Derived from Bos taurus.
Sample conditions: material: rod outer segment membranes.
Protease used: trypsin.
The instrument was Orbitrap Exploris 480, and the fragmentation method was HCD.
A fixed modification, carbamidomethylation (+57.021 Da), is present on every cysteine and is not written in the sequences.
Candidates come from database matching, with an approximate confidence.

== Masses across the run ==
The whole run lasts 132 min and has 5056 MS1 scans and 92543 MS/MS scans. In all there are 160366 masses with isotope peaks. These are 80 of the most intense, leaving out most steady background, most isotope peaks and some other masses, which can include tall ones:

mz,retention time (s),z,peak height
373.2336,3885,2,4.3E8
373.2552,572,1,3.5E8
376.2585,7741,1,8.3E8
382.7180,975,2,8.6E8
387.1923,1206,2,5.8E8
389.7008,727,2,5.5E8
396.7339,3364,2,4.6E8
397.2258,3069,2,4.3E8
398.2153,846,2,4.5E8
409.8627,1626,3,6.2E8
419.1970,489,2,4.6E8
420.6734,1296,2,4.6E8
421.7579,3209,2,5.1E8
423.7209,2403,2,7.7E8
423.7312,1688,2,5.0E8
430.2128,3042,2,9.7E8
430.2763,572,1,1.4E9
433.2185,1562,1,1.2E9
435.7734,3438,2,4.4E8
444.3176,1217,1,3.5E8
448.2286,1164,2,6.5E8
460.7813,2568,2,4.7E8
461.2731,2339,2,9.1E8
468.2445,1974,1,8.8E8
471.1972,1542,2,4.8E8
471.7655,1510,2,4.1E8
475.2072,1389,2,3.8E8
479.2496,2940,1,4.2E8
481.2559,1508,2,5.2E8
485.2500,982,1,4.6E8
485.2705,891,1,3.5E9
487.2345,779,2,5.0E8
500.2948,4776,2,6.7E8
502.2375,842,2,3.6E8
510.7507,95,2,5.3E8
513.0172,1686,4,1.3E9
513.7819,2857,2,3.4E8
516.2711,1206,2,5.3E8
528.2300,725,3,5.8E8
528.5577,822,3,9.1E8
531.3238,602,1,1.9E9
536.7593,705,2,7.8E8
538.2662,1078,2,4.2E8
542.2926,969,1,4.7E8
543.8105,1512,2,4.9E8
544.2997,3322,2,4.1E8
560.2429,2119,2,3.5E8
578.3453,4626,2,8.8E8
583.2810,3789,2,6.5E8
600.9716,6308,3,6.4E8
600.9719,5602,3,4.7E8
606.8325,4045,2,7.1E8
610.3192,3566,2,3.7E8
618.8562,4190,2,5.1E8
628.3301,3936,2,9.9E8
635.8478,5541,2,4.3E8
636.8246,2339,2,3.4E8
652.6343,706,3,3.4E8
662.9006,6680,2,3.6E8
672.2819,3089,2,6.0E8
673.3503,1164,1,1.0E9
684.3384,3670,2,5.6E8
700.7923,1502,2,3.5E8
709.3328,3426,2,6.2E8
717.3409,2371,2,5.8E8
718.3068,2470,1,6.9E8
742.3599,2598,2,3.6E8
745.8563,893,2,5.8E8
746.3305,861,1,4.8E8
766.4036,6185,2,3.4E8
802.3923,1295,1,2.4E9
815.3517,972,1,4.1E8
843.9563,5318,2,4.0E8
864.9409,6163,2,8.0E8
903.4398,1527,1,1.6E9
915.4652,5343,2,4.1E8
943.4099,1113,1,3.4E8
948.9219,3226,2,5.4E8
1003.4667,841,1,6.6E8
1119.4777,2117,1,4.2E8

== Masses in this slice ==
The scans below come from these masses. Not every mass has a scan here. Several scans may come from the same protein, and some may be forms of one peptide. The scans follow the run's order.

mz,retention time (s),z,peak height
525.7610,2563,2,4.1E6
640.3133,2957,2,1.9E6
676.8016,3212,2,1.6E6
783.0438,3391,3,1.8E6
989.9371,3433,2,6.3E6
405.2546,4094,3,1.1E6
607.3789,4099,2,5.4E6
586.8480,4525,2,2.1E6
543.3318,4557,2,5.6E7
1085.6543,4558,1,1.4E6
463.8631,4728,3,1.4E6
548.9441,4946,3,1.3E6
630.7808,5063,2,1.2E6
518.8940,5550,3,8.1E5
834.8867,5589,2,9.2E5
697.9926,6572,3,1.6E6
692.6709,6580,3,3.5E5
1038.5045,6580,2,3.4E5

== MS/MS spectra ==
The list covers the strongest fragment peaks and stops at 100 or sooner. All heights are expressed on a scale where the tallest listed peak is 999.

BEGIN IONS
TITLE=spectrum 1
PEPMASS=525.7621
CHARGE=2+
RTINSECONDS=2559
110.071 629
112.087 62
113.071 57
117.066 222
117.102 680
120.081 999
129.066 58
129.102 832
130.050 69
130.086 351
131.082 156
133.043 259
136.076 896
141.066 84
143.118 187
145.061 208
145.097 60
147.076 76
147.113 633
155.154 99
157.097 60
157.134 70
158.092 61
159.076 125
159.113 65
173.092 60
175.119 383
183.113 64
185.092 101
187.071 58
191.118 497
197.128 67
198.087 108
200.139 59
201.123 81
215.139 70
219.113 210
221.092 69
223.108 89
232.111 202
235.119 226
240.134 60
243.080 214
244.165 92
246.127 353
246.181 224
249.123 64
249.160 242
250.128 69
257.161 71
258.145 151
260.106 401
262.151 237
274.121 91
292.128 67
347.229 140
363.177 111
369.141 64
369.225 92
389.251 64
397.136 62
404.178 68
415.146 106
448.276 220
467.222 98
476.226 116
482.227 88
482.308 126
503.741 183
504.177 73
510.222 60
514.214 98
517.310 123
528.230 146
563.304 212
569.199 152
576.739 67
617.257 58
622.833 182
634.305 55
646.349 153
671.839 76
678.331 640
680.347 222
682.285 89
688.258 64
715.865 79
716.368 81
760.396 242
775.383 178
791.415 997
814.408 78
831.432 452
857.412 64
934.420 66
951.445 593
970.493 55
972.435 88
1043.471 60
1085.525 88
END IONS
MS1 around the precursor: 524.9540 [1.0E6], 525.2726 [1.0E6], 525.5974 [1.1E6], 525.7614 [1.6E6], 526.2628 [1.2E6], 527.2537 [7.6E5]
Fragment matches:
- y1 +K, 147.113
- y2 +V, 246.181
- y3 +T, 347.229
- y4 +T, 448.276
- y5 +D, 563.304
- y6 +D, 678.331
- y7 +L, 791.415
- y8 +C, 951.445
- y8++, 476.226
- b2 +VC, 260.106
- y1-H2O, 129.102
- y1-NH3, 130.086
- y8-NH3, 934.420
- y8-H2O++, 467.222
- a2, 232.111
- CLDD internal, 504.177
- imm. C(cam), 133.043
Hits: {"VCLDDTTVK": "99%"}

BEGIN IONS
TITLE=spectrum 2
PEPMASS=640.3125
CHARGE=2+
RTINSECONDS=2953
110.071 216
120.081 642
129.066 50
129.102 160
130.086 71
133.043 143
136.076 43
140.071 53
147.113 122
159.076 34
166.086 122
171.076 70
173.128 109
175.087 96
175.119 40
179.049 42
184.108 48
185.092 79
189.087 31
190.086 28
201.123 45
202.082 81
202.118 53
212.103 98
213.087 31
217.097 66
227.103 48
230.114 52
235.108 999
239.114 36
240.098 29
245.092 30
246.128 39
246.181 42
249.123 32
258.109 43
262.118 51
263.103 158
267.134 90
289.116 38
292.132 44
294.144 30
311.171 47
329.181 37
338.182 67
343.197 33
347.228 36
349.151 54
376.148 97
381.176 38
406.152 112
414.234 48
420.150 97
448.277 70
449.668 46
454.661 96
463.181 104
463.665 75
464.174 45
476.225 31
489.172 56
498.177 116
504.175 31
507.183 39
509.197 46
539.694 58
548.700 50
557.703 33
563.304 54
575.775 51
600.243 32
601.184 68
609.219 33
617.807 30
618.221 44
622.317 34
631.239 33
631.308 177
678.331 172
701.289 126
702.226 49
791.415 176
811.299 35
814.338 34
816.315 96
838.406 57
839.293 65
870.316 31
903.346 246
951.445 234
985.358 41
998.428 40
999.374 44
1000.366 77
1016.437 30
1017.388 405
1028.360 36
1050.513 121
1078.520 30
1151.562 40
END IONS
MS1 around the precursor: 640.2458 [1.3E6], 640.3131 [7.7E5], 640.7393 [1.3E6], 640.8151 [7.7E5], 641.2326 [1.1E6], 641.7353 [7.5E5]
Relative to scan 1, the neutral mass is about 229.10 Da heavier. Shared peaks include scan 1's y2, y3, y4, y5, y6, y7, y8 and y8++.
Fragment matches:
- y1 +K, 147.113
- y2 +V, 246.181
- y3 +T, 347.228
- y4 +T, 448.277
- y5 +D, 563.304
- y6 +D, 678.331
- y7 +L, 791.415
- y8 +C, 951.445
- y8++, 476.225
- y9 +V, 1050.513
- y10 +T, 1151.562
- b2 +QT, 230.114
- b3 +V, 329.181
- y1-H2O, 129.102
- y1-NH3, 130.086
- b2-H2O, 212.103
- b2-NH3, 213.087
- b3-H2O, 311.171
- b7-H2O, 814.338
- b9-H2O, 1016.437
- a2, 202.118
- parent-H2O++, 631.308
- CLDD internal, 504.175
- imm. C(cam), 133.043
Hits: {"QTVCLDDTTVK": "99%"}

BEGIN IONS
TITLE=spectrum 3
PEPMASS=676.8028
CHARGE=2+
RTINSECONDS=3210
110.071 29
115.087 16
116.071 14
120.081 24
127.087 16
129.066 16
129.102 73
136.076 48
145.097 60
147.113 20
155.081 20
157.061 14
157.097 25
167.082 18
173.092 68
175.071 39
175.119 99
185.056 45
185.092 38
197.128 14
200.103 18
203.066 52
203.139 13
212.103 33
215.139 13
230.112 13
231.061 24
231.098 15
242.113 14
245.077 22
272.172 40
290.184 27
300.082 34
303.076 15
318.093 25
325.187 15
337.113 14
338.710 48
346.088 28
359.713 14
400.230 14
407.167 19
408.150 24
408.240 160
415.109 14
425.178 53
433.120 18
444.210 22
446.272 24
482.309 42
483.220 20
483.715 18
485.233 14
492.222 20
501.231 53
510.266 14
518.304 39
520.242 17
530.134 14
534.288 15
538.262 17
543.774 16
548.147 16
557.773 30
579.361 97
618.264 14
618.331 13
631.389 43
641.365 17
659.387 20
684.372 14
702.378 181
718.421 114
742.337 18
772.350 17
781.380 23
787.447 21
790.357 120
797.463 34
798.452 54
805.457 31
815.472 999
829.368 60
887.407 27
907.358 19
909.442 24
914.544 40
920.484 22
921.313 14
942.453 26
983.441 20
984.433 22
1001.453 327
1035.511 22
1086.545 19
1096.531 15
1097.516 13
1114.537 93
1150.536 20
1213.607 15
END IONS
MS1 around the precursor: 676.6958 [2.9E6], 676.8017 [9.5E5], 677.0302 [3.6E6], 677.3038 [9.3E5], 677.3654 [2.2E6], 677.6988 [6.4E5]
Fragment matches:
- y1 +R, 175.119
- y2 +P, 272.172
- y4 +PL, 482.309
- y5 +P, 579.361
- y6++ +P, 338.710
- y7 +E, 805.457
- y8 +D, 920.484
- y9 +D, 1035.511
- y10 +D, 1150.536
- b2 +DS, 203.066
- b3 +D, 318.093
- b4 +D, 433.120
- b5 +D, 548.147
- y6-NH3, 659.387
- y7-H2O, 787.447
- b2-H2O, 185.056
- b3-H2O, 300.082
- b4-H2O, 415.109
- b5-H2O, 530.134
- a2, 175.071
Hits: {"DSDDDEPPPLPR": "99%"}

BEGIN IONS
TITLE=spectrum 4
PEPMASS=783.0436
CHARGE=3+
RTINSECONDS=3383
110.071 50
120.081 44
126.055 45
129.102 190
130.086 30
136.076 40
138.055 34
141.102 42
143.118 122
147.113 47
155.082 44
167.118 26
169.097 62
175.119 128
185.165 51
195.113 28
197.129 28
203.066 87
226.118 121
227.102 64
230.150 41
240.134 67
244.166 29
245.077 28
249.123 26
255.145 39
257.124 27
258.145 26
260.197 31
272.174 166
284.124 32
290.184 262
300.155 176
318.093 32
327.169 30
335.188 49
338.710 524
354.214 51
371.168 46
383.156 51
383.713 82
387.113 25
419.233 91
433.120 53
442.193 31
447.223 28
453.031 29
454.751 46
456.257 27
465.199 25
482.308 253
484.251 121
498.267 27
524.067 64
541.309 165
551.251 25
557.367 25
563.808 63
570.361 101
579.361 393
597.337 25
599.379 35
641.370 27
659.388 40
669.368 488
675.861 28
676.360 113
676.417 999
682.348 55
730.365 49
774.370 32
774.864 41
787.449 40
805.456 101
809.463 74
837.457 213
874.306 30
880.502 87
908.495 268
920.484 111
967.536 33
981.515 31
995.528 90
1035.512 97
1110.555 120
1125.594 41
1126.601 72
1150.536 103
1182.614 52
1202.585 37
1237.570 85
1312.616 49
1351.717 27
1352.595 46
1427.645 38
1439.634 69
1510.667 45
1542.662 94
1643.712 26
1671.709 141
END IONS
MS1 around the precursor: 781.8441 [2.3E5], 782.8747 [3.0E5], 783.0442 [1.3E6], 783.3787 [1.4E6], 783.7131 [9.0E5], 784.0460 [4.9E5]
Compared with scan 3, this peptide measures about 994.52 Da heavier. Recurring here: that scan's y2, y4, y5, y6++, y7, y8, y9 and y10. Shifted by that mass: scan 3's b3 to 1312.616 (b13 here), b4 to 1427.645 (b14 here), b5 to 1542.662 (b15 here).
Fragment matches:
- y1 +R, 175.119
- y2 +P, 272.174
- y4 +PL, 482.308
- y5 +P, 579.361
- y5++, 290.184
- y6 +P, 676.417
- y6++, 338.710
- y7 +E, 805.456
- y8 +D, 920.484
- y9 +D, 1035.512
- y10 +D, 1150.536
- y11 +S, 1237.570
- y12 +D, 1352.595
- y13 +S, 1439.634
- y14 +A, 1510.667
- b5, 541.309
- b6 +Q, 669.368
- b6++, 335.188
- b7++ +P, 383.713
- b8 +A, 837.457
- b8++, 419.233
- b9 +A, 908.495
- b9++, 454.751
- b10 +S, 995.528
- b10++, 498.267
- b11 +D, 1110.555
- b13 +SD, 1312.616
- b14 +D, 1427.645
- b15 +D, 1542.662
- b16 +E, 1671.709
- y2-NH3, 255.145
- y6-NH3, 659.388
- y7-H2O, 787.449
- a2, 185.165
- a6, 641.370
- a8, 809.463
- a9, 880.502
- a10, 967.536
- a16, 1643.712
- PA-CO internal, 141.102
- PP-CO internal, 167.118
- PA internal, 169.097
- PP internal, 195.113
- SD internal, 203.066
- QP internal, 226.118
- EP internal, 227.102
- PAA internal, 240.134
- DE internal, 245.077
- DSD internal, 318.093
- PAAS internal, 327.169
- DSDD internal, 433.120
- PAASD internal, 442.193
Hits: {"IVRGDQPAASDSDDDEPPPLPR": "99%"}

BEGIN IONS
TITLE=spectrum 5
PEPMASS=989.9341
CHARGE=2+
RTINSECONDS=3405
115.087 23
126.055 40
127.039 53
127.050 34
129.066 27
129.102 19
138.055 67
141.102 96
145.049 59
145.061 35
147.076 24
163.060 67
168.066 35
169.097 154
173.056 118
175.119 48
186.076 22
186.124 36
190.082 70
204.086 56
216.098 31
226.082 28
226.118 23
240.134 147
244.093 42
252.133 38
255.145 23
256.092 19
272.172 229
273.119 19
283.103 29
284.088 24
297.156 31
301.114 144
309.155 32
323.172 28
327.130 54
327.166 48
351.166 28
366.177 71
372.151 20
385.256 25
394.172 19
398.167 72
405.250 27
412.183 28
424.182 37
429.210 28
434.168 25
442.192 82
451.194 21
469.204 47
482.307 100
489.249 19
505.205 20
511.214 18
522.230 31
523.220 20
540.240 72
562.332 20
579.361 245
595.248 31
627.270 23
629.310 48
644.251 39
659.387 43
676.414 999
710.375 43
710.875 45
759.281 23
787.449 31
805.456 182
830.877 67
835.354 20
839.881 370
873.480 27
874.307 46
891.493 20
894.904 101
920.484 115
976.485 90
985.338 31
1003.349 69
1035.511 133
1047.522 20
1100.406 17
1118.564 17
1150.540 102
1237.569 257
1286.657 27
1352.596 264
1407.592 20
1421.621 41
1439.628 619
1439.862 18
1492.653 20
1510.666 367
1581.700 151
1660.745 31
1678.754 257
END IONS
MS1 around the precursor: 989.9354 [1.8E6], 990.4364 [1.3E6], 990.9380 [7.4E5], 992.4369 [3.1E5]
Relative to scan 4, the neutral mass is about 368.26 Da lighter. The peaks in common include scan 4's y7, y8, y9, y10, y11, y12, y13 and y14. Shifted by that mass: scan 4's b5 to 173.056 (b2 here), b6 to 301.114 (b3 here), b8 to 469.204 (b5 here), b9 to 540.240 (b6 here), b10 to 627.270 (b7 here).
Fragment matches:
- y1 +R, 175.119
- y2 +P, 272.172
- y3 +L, 385.256
- y4 +P, 482.307
- y5 +P, 579.361
- y6 +P, 676.414
- y7 +E, 805.456
- y8 +D, 920.484
- y9 +D, 1035.511
- y10 +D, 1150.540
- y11 +S, 1237.569
- y12 +D, 1352.596
- y13 +S, 1439.628
- y14 +A, 1510.666
- y15 +A, 1581.700
- y16 +P, 1678.754
- y16++, 839.881
- b2 +GD, 173.056
- b3 +Q, 301.114
- b4 +P, 398.167
- b5 +A, 469.204
- b6 +A, 540.240
- b7 +S, 627.270
- y2-NH3, 255.145
- y5-NH3, 562.332
- y6-NH3, 659.387
- y7-H2O, 787.449
- y13-H2O, 1421.621
- y14-H2O, 1492.653
- y16-H2O, 1660.745
- y16-H2O++, 830.877
- y17-H2O++, 894.904
- b3-H2O, 283.103
- b3-NH3, 284.088
- b5-H2O, 451.194
- b6-H2O, 522.230
- a2, 145.061
- a3, 273.119
- PA-CO internal, 141.102
- PA internal, 169.097
- DQ-CO internal, 216.098
- QP internal, 226.118
- PAA internal, 240.134
- DQ internal, 244.093
- QPA internal, 297.156
- PAAS internal, 327.166
- PPPL internal, 405.250
- DQPA internal, 412.183
- PAASD internal, 442.192
Hits: {"GDQPAASDSDDDEPPPLPR": "99%"}

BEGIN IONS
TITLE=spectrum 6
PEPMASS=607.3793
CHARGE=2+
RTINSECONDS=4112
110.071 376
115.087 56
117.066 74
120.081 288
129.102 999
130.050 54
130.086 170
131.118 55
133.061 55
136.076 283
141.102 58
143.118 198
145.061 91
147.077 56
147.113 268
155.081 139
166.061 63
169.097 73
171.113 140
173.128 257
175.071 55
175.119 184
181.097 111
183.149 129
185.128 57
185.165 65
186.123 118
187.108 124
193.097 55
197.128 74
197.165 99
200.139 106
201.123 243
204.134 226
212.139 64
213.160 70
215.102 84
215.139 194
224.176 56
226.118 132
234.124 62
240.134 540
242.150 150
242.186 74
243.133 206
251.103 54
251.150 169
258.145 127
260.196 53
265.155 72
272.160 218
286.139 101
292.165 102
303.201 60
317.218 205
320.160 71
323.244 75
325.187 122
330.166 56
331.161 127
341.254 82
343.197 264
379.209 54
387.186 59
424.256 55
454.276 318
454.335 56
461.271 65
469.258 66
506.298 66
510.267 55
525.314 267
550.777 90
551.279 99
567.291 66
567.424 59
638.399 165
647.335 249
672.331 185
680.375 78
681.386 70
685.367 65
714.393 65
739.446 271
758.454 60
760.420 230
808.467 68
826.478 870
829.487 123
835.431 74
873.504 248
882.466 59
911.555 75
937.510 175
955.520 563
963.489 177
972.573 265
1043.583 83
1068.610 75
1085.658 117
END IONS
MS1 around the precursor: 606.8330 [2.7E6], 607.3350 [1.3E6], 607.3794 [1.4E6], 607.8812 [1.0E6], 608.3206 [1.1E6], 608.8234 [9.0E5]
Fragment matches:
- y1 +K, 147.113
- y2 +G, 204.134
- y3 +V, 303.201
- y5 +SA, 461.271
- y7 +GE, 647.335
- y8 +L, 760.420
- y9 +L, 873.504
- y10 +V, 972.573
- y11 +L, 1085.658
- b2 +KL, 242.186
- b3 +V, 341.254
- b4 +L, 454.335
- b5 +L, 567.424
- b9, 911.555
- y1-H2O, 129.102
- y1-NH3, 130.086
- y2-H2O, 186.123
- y2-NH3, 187.108
- b2-H2O, 224.176
- b3-H2O, 323.244
Hits: {"KLVLLGESAVGK": "99%"}

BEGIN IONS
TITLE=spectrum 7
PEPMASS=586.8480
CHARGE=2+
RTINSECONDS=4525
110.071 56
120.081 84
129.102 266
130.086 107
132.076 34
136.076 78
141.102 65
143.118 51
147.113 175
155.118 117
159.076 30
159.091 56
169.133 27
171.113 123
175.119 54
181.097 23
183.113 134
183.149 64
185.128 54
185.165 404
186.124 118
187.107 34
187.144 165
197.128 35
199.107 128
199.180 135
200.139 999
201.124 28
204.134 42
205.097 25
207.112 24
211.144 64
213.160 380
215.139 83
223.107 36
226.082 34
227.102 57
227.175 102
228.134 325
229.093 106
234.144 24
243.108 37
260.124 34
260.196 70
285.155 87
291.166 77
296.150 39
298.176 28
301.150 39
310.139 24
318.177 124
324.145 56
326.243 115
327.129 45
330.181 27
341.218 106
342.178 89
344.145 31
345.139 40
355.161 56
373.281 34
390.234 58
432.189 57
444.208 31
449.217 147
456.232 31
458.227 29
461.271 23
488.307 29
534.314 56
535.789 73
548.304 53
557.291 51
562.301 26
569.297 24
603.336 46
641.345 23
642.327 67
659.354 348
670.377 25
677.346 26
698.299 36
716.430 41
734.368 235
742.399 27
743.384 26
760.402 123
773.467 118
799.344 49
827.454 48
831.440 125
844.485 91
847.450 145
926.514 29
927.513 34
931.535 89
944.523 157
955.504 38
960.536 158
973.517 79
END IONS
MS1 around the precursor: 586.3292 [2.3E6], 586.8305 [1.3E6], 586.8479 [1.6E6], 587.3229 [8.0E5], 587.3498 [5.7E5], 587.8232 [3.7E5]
Fragment matches:
- y2 +KS, 234.144
- y3 +G, 291.166
- y4 +V, 390.234
- y5 +A, 461.271
- y6 +S, 548.304
- y7 +E, 677.346
- y8 +G, 734.368
- y9 +L, 847.450
- y10 +L, 960.536
- b2 +LV, 213.160
- b3 +L, 326.243
- a2, 185.165
Hits: {"LVLLGESAVGKS": "99%"}

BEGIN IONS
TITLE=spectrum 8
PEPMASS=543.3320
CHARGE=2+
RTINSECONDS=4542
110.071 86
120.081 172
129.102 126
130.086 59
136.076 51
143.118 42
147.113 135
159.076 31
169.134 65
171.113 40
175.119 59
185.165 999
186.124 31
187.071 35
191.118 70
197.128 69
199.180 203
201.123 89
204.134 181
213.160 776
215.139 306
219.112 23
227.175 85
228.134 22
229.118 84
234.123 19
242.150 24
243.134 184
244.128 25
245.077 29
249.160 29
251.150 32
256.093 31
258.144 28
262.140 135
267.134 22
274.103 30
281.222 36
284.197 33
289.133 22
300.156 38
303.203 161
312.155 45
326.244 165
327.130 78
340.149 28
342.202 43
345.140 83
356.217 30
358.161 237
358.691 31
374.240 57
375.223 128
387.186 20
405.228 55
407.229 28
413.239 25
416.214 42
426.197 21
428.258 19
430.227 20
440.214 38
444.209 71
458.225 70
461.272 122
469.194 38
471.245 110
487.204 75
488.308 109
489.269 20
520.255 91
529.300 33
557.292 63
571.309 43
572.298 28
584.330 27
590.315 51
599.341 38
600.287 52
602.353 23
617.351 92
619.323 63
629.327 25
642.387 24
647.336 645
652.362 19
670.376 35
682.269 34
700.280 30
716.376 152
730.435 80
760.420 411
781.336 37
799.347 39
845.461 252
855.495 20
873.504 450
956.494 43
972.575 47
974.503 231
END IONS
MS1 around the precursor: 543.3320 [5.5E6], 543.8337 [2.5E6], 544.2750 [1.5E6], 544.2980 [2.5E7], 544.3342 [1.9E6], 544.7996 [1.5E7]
Relative to scan 7, the neutral mass is about 87.03 Da lighter. Shared peaks include that scan's b2 and b3. Moved by the same mass: that scan's y2 to 147.113 (y1 here), y3 to 204.134 (y2 here), y4 to 303.203 (y3 here), y5 to 374.240 (y4 here), y6 to 461.272 (y5 here).
Fragment matches:
- y1 +K, 147.113
- y2 +G, 204.134
- y3 +V, 303.203
- y4 +A, 374.240
- y5 +S, 461.272
- y6 +E, 590.315
- y7 +G, 647.336
- y8 +L, 760.420
- y9 +L, 873.504
- y10 +V, 972.575
- b2 +LV, 213.160
- b3 +L, 326.244
- y1-H2O, 129.102
- y1-NH3, 130.086
- y2-H2O, 186.124
- y6-H2O, 572.298
- y7-H2O, 629.327
- y9-H2O, 855.495
- a2, 185.165
- LG-CO internal, 143.118
- SA internal, 159.076
- LG internal, 171.113
- GE internal, 187.071
- LL-CO internal, 199.180
- LL internal, 227.175
- AVG internal, 228.134
- GES-H2O internal, 256.093
- SAV internal, 258.144
- GES internal, 274.103
- LLG internal, 284.197
- LGE internal, 300.156
- GESA internal, 345.140
- LGES internal, 387.186
- LLGE internal, 413.239
Hits: {"LVLLGESAVGK": "99%"}

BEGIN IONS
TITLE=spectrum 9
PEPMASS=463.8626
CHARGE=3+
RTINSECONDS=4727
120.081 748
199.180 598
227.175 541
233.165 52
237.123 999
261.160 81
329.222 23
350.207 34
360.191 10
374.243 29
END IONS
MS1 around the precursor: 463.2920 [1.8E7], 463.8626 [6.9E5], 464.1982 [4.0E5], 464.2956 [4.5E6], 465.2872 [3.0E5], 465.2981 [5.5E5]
Fragment matches: no ion series assigned
Hits: unassigned

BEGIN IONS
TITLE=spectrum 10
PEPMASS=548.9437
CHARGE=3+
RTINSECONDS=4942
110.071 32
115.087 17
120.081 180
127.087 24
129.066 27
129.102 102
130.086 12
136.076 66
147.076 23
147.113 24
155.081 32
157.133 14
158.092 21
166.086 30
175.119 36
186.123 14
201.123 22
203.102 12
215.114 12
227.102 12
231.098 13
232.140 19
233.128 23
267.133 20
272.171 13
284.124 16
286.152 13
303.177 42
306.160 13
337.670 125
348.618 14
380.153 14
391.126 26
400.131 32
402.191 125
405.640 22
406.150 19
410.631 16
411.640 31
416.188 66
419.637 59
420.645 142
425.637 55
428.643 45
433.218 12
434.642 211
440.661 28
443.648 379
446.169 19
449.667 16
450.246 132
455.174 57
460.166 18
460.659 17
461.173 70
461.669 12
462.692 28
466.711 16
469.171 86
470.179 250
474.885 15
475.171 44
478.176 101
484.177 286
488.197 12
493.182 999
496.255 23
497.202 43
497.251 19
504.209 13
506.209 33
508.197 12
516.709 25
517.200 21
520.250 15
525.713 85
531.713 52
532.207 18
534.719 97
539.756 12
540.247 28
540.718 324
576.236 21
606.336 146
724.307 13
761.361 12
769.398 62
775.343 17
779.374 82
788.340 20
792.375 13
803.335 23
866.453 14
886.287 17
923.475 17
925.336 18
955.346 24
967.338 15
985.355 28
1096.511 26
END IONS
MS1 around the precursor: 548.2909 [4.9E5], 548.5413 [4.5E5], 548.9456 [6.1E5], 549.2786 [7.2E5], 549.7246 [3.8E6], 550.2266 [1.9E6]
Fragment matches:
- y1 +R, 175.119
- y2 +G, 232.140
- y3 +A, 303.177
- y4 +F, 450.246
- y6 +GV, 606.336
- y7 +Y, 769.398
- y8 +P, 866.453
- y9 +G, 923.475
- b4, 496.255
- b7 +PEG, 779.374
- b9++ +PY, 520.250
- b10 +G, 1096.511
- y1-NH3, 158.092
- y2-NH3, 215.114
- y3-NH3, 286.152
- y4-NH3, 433.218
- b7-H2O, 761.361
- b10-H2O++, 539.756
- b10-NH3++, 540.247
- imm. F, 120.081
- imm. Y, 136.076
Hits: {"KFYGPEGPYGVFAGR": "99%"}

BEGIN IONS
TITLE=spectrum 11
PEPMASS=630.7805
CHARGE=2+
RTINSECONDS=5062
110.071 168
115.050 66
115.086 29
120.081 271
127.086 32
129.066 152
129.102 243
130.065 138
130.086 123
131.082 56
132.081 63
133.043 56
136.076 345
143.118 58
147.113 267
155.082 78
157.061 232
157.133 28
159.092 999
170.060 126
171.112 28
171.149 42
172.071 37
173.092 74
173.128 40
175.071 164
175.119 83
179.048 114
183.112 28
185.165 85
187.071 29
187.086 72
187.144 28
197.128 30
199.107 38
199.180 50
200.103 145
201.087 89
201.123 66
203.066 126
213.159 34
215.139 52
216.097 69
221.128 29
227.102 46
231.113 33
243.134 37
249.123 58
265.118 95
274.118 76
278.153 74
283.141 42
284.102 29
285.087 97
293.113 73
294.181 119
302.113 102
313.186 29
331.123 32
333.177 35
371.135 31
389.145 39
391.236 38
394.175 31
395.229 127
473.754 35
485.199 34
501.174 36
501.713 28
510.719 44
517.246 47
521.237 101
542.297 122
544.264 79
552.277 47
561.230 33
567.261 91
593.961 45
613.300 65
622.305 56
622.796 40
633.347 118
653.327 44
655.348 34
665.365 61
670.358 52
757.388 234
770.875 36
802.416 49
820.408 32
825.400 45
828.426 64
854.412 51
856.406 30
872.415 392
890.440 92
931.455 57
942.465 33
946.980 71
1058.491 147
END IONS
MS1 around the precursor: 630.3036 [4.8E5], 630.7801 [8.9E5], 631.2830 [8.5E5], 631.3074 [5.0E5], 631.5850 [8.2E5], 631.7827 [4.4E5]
Fragment matches:
- y1 +K, 147.113
- y2 +F, 294.181
- y3 +T, 395.229
- y4 +F, 542.297
- y5 +Q, 670.358
- y6 +S, 757.388
- y7 +D, 872.415
- y8 +W, 1058.491
- b2 +SD, 203.066
- b3 +W, 389.145
- y1-H2O, 129.102
- y1-NH3, 130.086
- y5-NH3, 653.327
- y7-H2O, 854.412
- y8-NH3++, 521.237
- b3-H2O, 371.135
- a2, 175.071
- DSQ internal, 331.123
- imm. F, 120.081
- imm. W, 159.092
Hits: {"SDWDSQFTFK": "99%"}

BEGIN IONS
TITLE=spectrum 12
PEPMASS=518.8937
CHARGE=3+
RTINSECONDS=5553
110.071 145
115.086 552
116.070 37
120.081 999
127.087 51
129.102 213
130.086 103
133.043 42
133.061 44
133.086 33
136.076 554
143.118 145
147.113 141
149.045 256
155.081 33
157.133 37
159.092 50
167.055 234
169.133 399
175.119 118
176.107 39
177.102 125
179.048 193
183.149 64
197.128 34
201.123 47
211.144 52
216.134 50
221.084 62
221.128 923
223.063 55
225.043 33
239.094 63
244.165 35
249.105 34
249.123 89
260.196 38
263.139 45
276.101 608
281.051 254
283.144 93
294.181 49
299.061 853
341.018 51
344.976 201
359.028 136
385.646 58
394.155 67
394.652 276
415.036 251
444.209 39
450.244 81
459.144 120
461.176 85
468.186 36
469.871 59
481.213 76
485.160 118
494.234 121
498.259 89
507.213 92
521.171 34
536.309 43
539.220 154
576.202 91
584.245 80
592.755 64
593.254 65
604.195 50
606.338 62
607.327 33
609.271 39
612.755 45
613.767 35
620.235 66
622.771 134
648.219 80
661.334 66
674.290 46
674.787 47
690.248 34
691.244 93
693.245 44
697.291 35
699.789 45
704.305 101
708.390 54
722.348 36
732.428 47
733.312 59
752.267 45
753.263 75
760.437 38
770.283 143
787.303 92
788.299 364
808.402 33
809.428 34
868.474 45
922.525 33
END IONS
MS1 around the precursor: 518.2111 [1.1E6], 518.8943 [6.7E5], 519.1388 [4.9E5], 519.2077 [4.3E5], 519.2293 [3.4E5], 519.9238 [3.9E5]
Fragment matches: no ion series assigned
Hits: no confident match

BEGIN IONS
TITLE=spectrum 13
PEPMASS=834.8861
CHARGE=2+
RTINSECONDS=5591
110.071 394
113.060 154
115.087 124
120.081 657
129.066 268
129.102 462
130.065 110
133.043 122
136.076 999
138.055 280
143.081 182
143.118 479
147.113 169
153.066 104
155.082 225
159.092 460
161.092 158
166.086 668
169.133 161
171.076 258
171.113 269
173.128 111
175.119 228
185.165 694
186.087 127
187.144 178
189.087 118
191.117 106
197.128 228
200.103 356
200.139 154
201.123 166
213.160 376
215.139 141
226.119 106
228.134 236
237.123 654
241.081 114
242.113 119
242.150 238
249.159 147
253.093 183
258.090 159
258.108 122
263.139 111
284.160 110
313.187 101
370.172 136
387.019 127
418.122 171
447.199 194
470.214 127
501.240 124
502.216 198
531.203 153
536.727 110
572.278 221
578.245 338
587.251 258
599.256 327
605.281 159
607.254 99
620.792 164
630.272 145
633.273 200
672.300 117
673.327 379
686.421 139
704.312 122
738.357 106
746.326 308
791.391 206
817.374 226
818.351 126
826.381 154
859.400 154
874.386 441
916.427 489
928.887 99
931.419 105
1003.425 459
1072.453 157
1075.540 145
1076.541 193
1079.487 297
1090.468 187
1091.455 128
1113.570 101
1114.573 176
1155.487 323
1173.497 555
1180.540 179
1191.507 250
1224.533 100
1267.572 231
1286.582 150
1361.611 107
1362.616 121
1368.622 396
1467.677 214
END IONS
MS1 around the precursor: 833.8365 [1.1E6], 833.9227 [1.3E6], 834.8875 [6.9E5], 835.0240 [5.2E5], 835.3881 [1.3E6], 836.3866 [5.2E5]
Fragment matches:
- y1 +F, 166.086
- y2 +A, 237.123
- b2 +GQ, 186.087
- b4 +FH, 470.214
- b5 +E, 599.256
- b6 +F, 746.326
- b7 +Q, 874.386
- b8 +E, 1003.425
- b8++, 502.216
- b9 +S, 1090.468
- b10 +T, 1191.507
- b12 +IG, 1361.611
- b9-H2O, 1072.453
- b9-H2O++, 536.727
- b10-H2O, 1173.497
- b10-H2O++, 587.251
- b11-H2O, 1286.582
- b12-H2O++, 672.300
- GAA internal, 200.103
- IGA internal, 242.150
- IGAA internal, 313.187
- imm. H, 110.071
- imm. F, 120.081
- b12 iso1, 1362.616
Hits: {"GQFHEFQESTIGAAF": "99%"}

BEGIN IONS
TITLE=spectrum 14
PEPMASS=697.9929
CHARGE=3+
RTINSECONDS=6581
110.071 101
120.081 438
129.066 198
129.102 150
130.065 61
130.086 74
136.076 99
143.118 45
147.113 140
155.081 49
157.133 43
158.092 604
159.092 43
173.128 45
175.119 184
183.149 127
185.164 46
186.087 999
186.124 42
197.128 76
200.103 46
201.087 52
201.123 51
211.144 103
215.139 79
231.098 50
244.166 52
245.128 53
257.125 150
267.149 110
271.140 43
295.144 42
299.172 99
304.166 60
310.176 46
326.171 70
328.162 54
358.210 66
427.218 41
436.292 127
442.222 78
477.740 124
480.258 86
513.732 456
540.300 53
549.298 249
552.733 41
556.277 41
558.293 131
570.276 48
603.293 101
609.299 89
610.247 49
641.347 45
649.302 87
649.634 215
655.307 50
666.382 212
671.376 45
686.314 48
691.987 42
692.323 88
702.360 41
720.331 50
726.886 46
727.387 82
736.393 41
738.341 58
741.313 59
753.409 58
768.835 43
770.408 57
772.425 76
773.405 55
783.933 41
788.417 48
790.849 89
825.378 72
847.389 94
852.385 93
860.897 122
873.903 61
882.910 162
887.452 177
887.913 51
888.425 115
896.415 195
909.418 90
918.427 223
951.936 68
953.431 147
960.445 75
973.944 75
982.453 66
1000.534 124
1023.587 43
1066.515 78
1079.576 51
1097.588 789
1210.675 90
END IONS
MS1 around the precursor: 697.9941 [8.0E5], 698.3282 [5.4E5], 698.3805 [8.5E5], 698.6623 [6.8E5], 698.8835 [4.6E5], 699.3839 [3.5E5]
Fragment matches:
- y1 +R, 175.119
- y4 +SFA, 480.258
- y5 +E, 609.299
- y6 +E, 738.341
- y7 +N, 852.385
- y8 +T, 953.431
- y9 +I, 1066.515
- y10++ +D[Cation:Ca], 610.247
- y12++ +VY, 741.313
- y13++ +V, 790.849
- y14++ +I, 847.389
- y15++ +A, 882.910
- y16++ +A, 918.427
- y17++ +Q, 982.453
- y17+++, 655.307
- b2 +GA, 129.066
- b3 +Q, 257.125
- b4 +A, 328.162
- y1-NH3, 158.092
- y6-H2O, 720.331
- y15-H2O++, 873.903
- y16-H2O++, 909.418
- y17-NH3++, 973.944
- parent-H2O+++, 691.987
- parent-NH3+++, 692.323
- AQA internal, 271.140
- imm. F, 120.081
- imm. Y, 136.076
Hits: {"GAQAAIVVYDITNEESFAR and a calcium ion in place of two protons (+37.947 Da), position not fixed by the fragments": "90%"}

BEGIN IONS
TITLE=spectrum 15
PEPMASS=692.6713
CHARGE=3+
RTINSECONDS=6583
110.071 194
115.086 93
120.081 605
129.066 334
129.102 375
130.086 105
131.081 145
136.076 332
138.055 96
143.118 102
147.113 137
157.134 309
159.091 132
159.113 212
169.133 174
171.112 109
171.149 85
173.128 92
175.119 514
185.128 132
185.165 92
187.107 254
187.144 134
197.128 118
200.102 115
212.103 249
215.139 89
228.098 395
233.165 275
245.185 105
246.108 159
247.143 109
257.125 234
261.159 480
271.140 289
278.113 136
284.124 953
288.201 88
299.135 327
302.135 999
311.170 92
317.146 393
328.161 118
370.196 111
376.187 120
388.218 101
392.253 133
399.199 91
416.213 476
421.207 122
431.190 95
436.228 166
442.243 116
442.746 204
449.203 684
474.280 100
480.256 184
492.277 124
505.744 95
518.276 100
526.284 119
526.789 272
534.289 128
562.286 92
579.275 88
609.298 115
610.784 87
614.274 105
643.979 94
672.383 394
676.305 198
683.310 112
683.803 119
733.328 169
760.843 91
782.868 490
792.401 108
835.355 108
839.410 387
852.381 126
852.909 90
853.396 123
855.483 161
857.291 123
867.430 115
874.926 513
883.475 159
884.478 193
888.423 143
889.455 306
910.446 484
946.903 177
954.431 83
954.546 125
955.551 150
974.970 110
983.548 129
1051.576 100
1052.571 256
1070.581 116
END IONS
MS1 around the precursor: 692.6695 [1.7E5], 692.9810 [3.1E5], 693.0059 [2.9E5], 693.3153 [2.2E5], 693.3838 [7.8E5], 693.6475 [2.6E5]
Relative to scan 14, this peptide measures about 15.96 Da lighter. The peaks in common include scan 14's b2, b3, b4, y1, y4, y5 and y7. Shifted by that mass, divided by the ion's charge: scan 14's y12++ to 733.328, y13++ to 782.868, y14++ to 839.410, y15++ to 874.926, y16++ to 910.446.
Fragment matches:
- y1 +R, 175.119
- y4 +SFA, 480.256
- y5 +E, 609.298
- y7 +NE, 852.381
- y11++, 683.803
- y12++ +V, 733.328
- y13++ +V, 782.868
- y14++ +I, 839.410
- y15++ +A, 874.926
- y16++ +A, 910.446
- b2 +GA, 129.066
- b3 +Q, 257.125
- b4 +A, 328.161
- b5 +A, 399.199
- y7-NH3, 835.355
- AQA internal, 271.140
- imm. F, 120.081
- imm. Y, 136.076
Hits: {"GAQAAIVVYDITNEESFAR with a sodium ion in place of a proton (+21.982 Da); the site is not settled": "90%"}

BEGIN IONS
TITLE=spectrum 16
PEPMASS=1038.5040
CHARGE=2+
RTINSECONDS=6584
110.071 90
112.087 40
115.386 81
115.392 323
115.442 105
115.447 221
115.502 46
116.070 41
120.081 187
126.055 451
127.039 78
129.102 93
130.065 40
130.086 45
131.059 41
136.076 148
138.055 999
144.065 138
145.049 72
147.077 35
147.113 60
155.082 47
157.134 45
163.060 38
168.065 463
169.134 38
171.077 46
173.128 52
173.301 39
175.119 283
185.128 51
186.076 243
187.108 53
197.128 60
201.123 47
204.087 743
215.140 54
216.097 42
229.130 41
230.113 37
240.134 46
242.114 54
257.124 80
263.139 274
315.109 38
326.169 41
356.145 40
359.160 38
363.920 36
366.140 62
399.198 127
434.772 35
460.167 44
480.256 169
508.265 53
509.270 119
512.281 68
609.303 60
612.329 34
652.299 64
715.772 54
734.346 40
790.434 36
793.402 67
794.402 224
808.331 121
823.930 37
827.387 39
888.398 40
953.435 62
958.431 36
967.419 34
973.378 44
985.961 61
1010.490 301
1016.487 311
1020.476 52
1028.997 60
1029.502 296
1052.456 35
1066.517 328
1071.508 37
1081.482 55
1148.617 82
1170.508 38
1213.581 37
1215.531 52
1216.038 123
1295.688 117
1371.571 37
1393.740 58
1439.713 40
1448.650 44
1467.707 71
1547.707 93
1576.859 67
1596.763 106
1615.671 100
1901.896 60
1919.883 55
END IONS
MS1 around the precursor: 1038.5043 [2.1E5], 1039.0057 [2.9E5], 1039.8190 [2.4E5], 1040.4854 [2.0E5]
Fragment matches:
- y1 +R, 175.119
- y4 +SFA, 480.256
- y5 +E, 609.303
- y8 +TNE, 953.435
- y9 +I, 1066.517
- b3 +GAQ, 257.124
- b5 +AA, 399.198
- b6 +I, 512.281
- b10, 1010.490
- b14, 1467.707
- b15 +E, 1596.763
- b18 +SFA, 1901.896
- y13-NH3, 1547.707
- a3, 229.130
- a14, 1439.713
- parent-H2O++, 1029.502
- NEES internal, 460.167
- imm. R-NH3, 112.087
- imm. F, 120.081
- imm. Y, 136.076
Hits: {"GAQAAIVVYDITNEESFAR plus a sodium ion in place of a proton (+21.982 Da), site not determined": "40%"}

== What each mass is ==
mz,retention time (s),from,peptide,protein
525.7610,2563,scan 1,VCLDDTTVK,RAB5A (or a close relative)
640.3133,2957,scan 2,QTVCLDDTTVK,RAB5A (or a close relative)
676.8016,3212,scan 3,DSDDDEPPPLPR,PGRMC1
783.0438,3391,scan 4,IVRGDQPAASDSDDDEPPPLPR,PGRMC1
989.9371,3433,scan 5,GDQPAASDSDDDEPPPLPR,PGRMC1
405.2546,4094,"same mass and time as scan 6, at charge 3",KLVLLGESAVGK,RAB5A (or a close relative)
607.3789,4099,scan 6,KLVLLGESAVGK,RAB5A (or a close relative)
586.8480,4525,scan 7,LVLLGESAVGKS,RAB5A (or a close relative)
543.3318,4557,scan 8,LVLLGESAVGK,RAB5A (or a close relative)
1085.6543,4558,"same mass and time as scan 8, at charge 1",LVLLGESAVGK,RAB5A (or a close relative)
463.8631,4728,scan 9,unlabelled,-
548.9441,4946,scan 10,KFYGPEGPYGVFAGR,PGRMC1
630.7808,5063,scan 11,SDWDSQFTFK,PGRMC1
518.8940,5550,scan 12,unlabelled,-
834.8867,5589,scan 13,GQFHEFQESTIGAAF,RAB5A
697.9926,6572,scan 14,GAQAAIVVYDITNEESFAR + a calcium ion in place of two protons (+37.947 Da) (site open),RAB5A
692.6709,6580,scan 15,"GAQAAIVVYDITNEESFAR plus a sodium ion in place of a proton (+21.982 Da), site not determined",RAB5A
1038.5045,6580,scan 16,"GAQAAIVVYDITNEESFAR and a sodium ion in place of a proton (+21.982 Da), position not fixed by the fragments (only a guess)","RAB5A, if the peptide is right"

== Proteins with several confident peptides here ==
- Scans 1, 2, 6, 7, 8, 13, 14 and 15: 7 peptides of Ras-related protein Rab-5A (RAB5A, Q0IIG7). These scans cover residues 22-34, 43-57, 60-70 and 92-110 of its 215 residues. 5 of the peptides could also come from a close relative. Scan 16 may belong here too.
- Scans 3, 4, 5, 10 and 11: 5 peptides of Membrane-associated progesterone receptor component 1 (PGRMC1, Q17QC0). These scans cover residues 45-66, 104-118 and 153-162 of its 194 residues.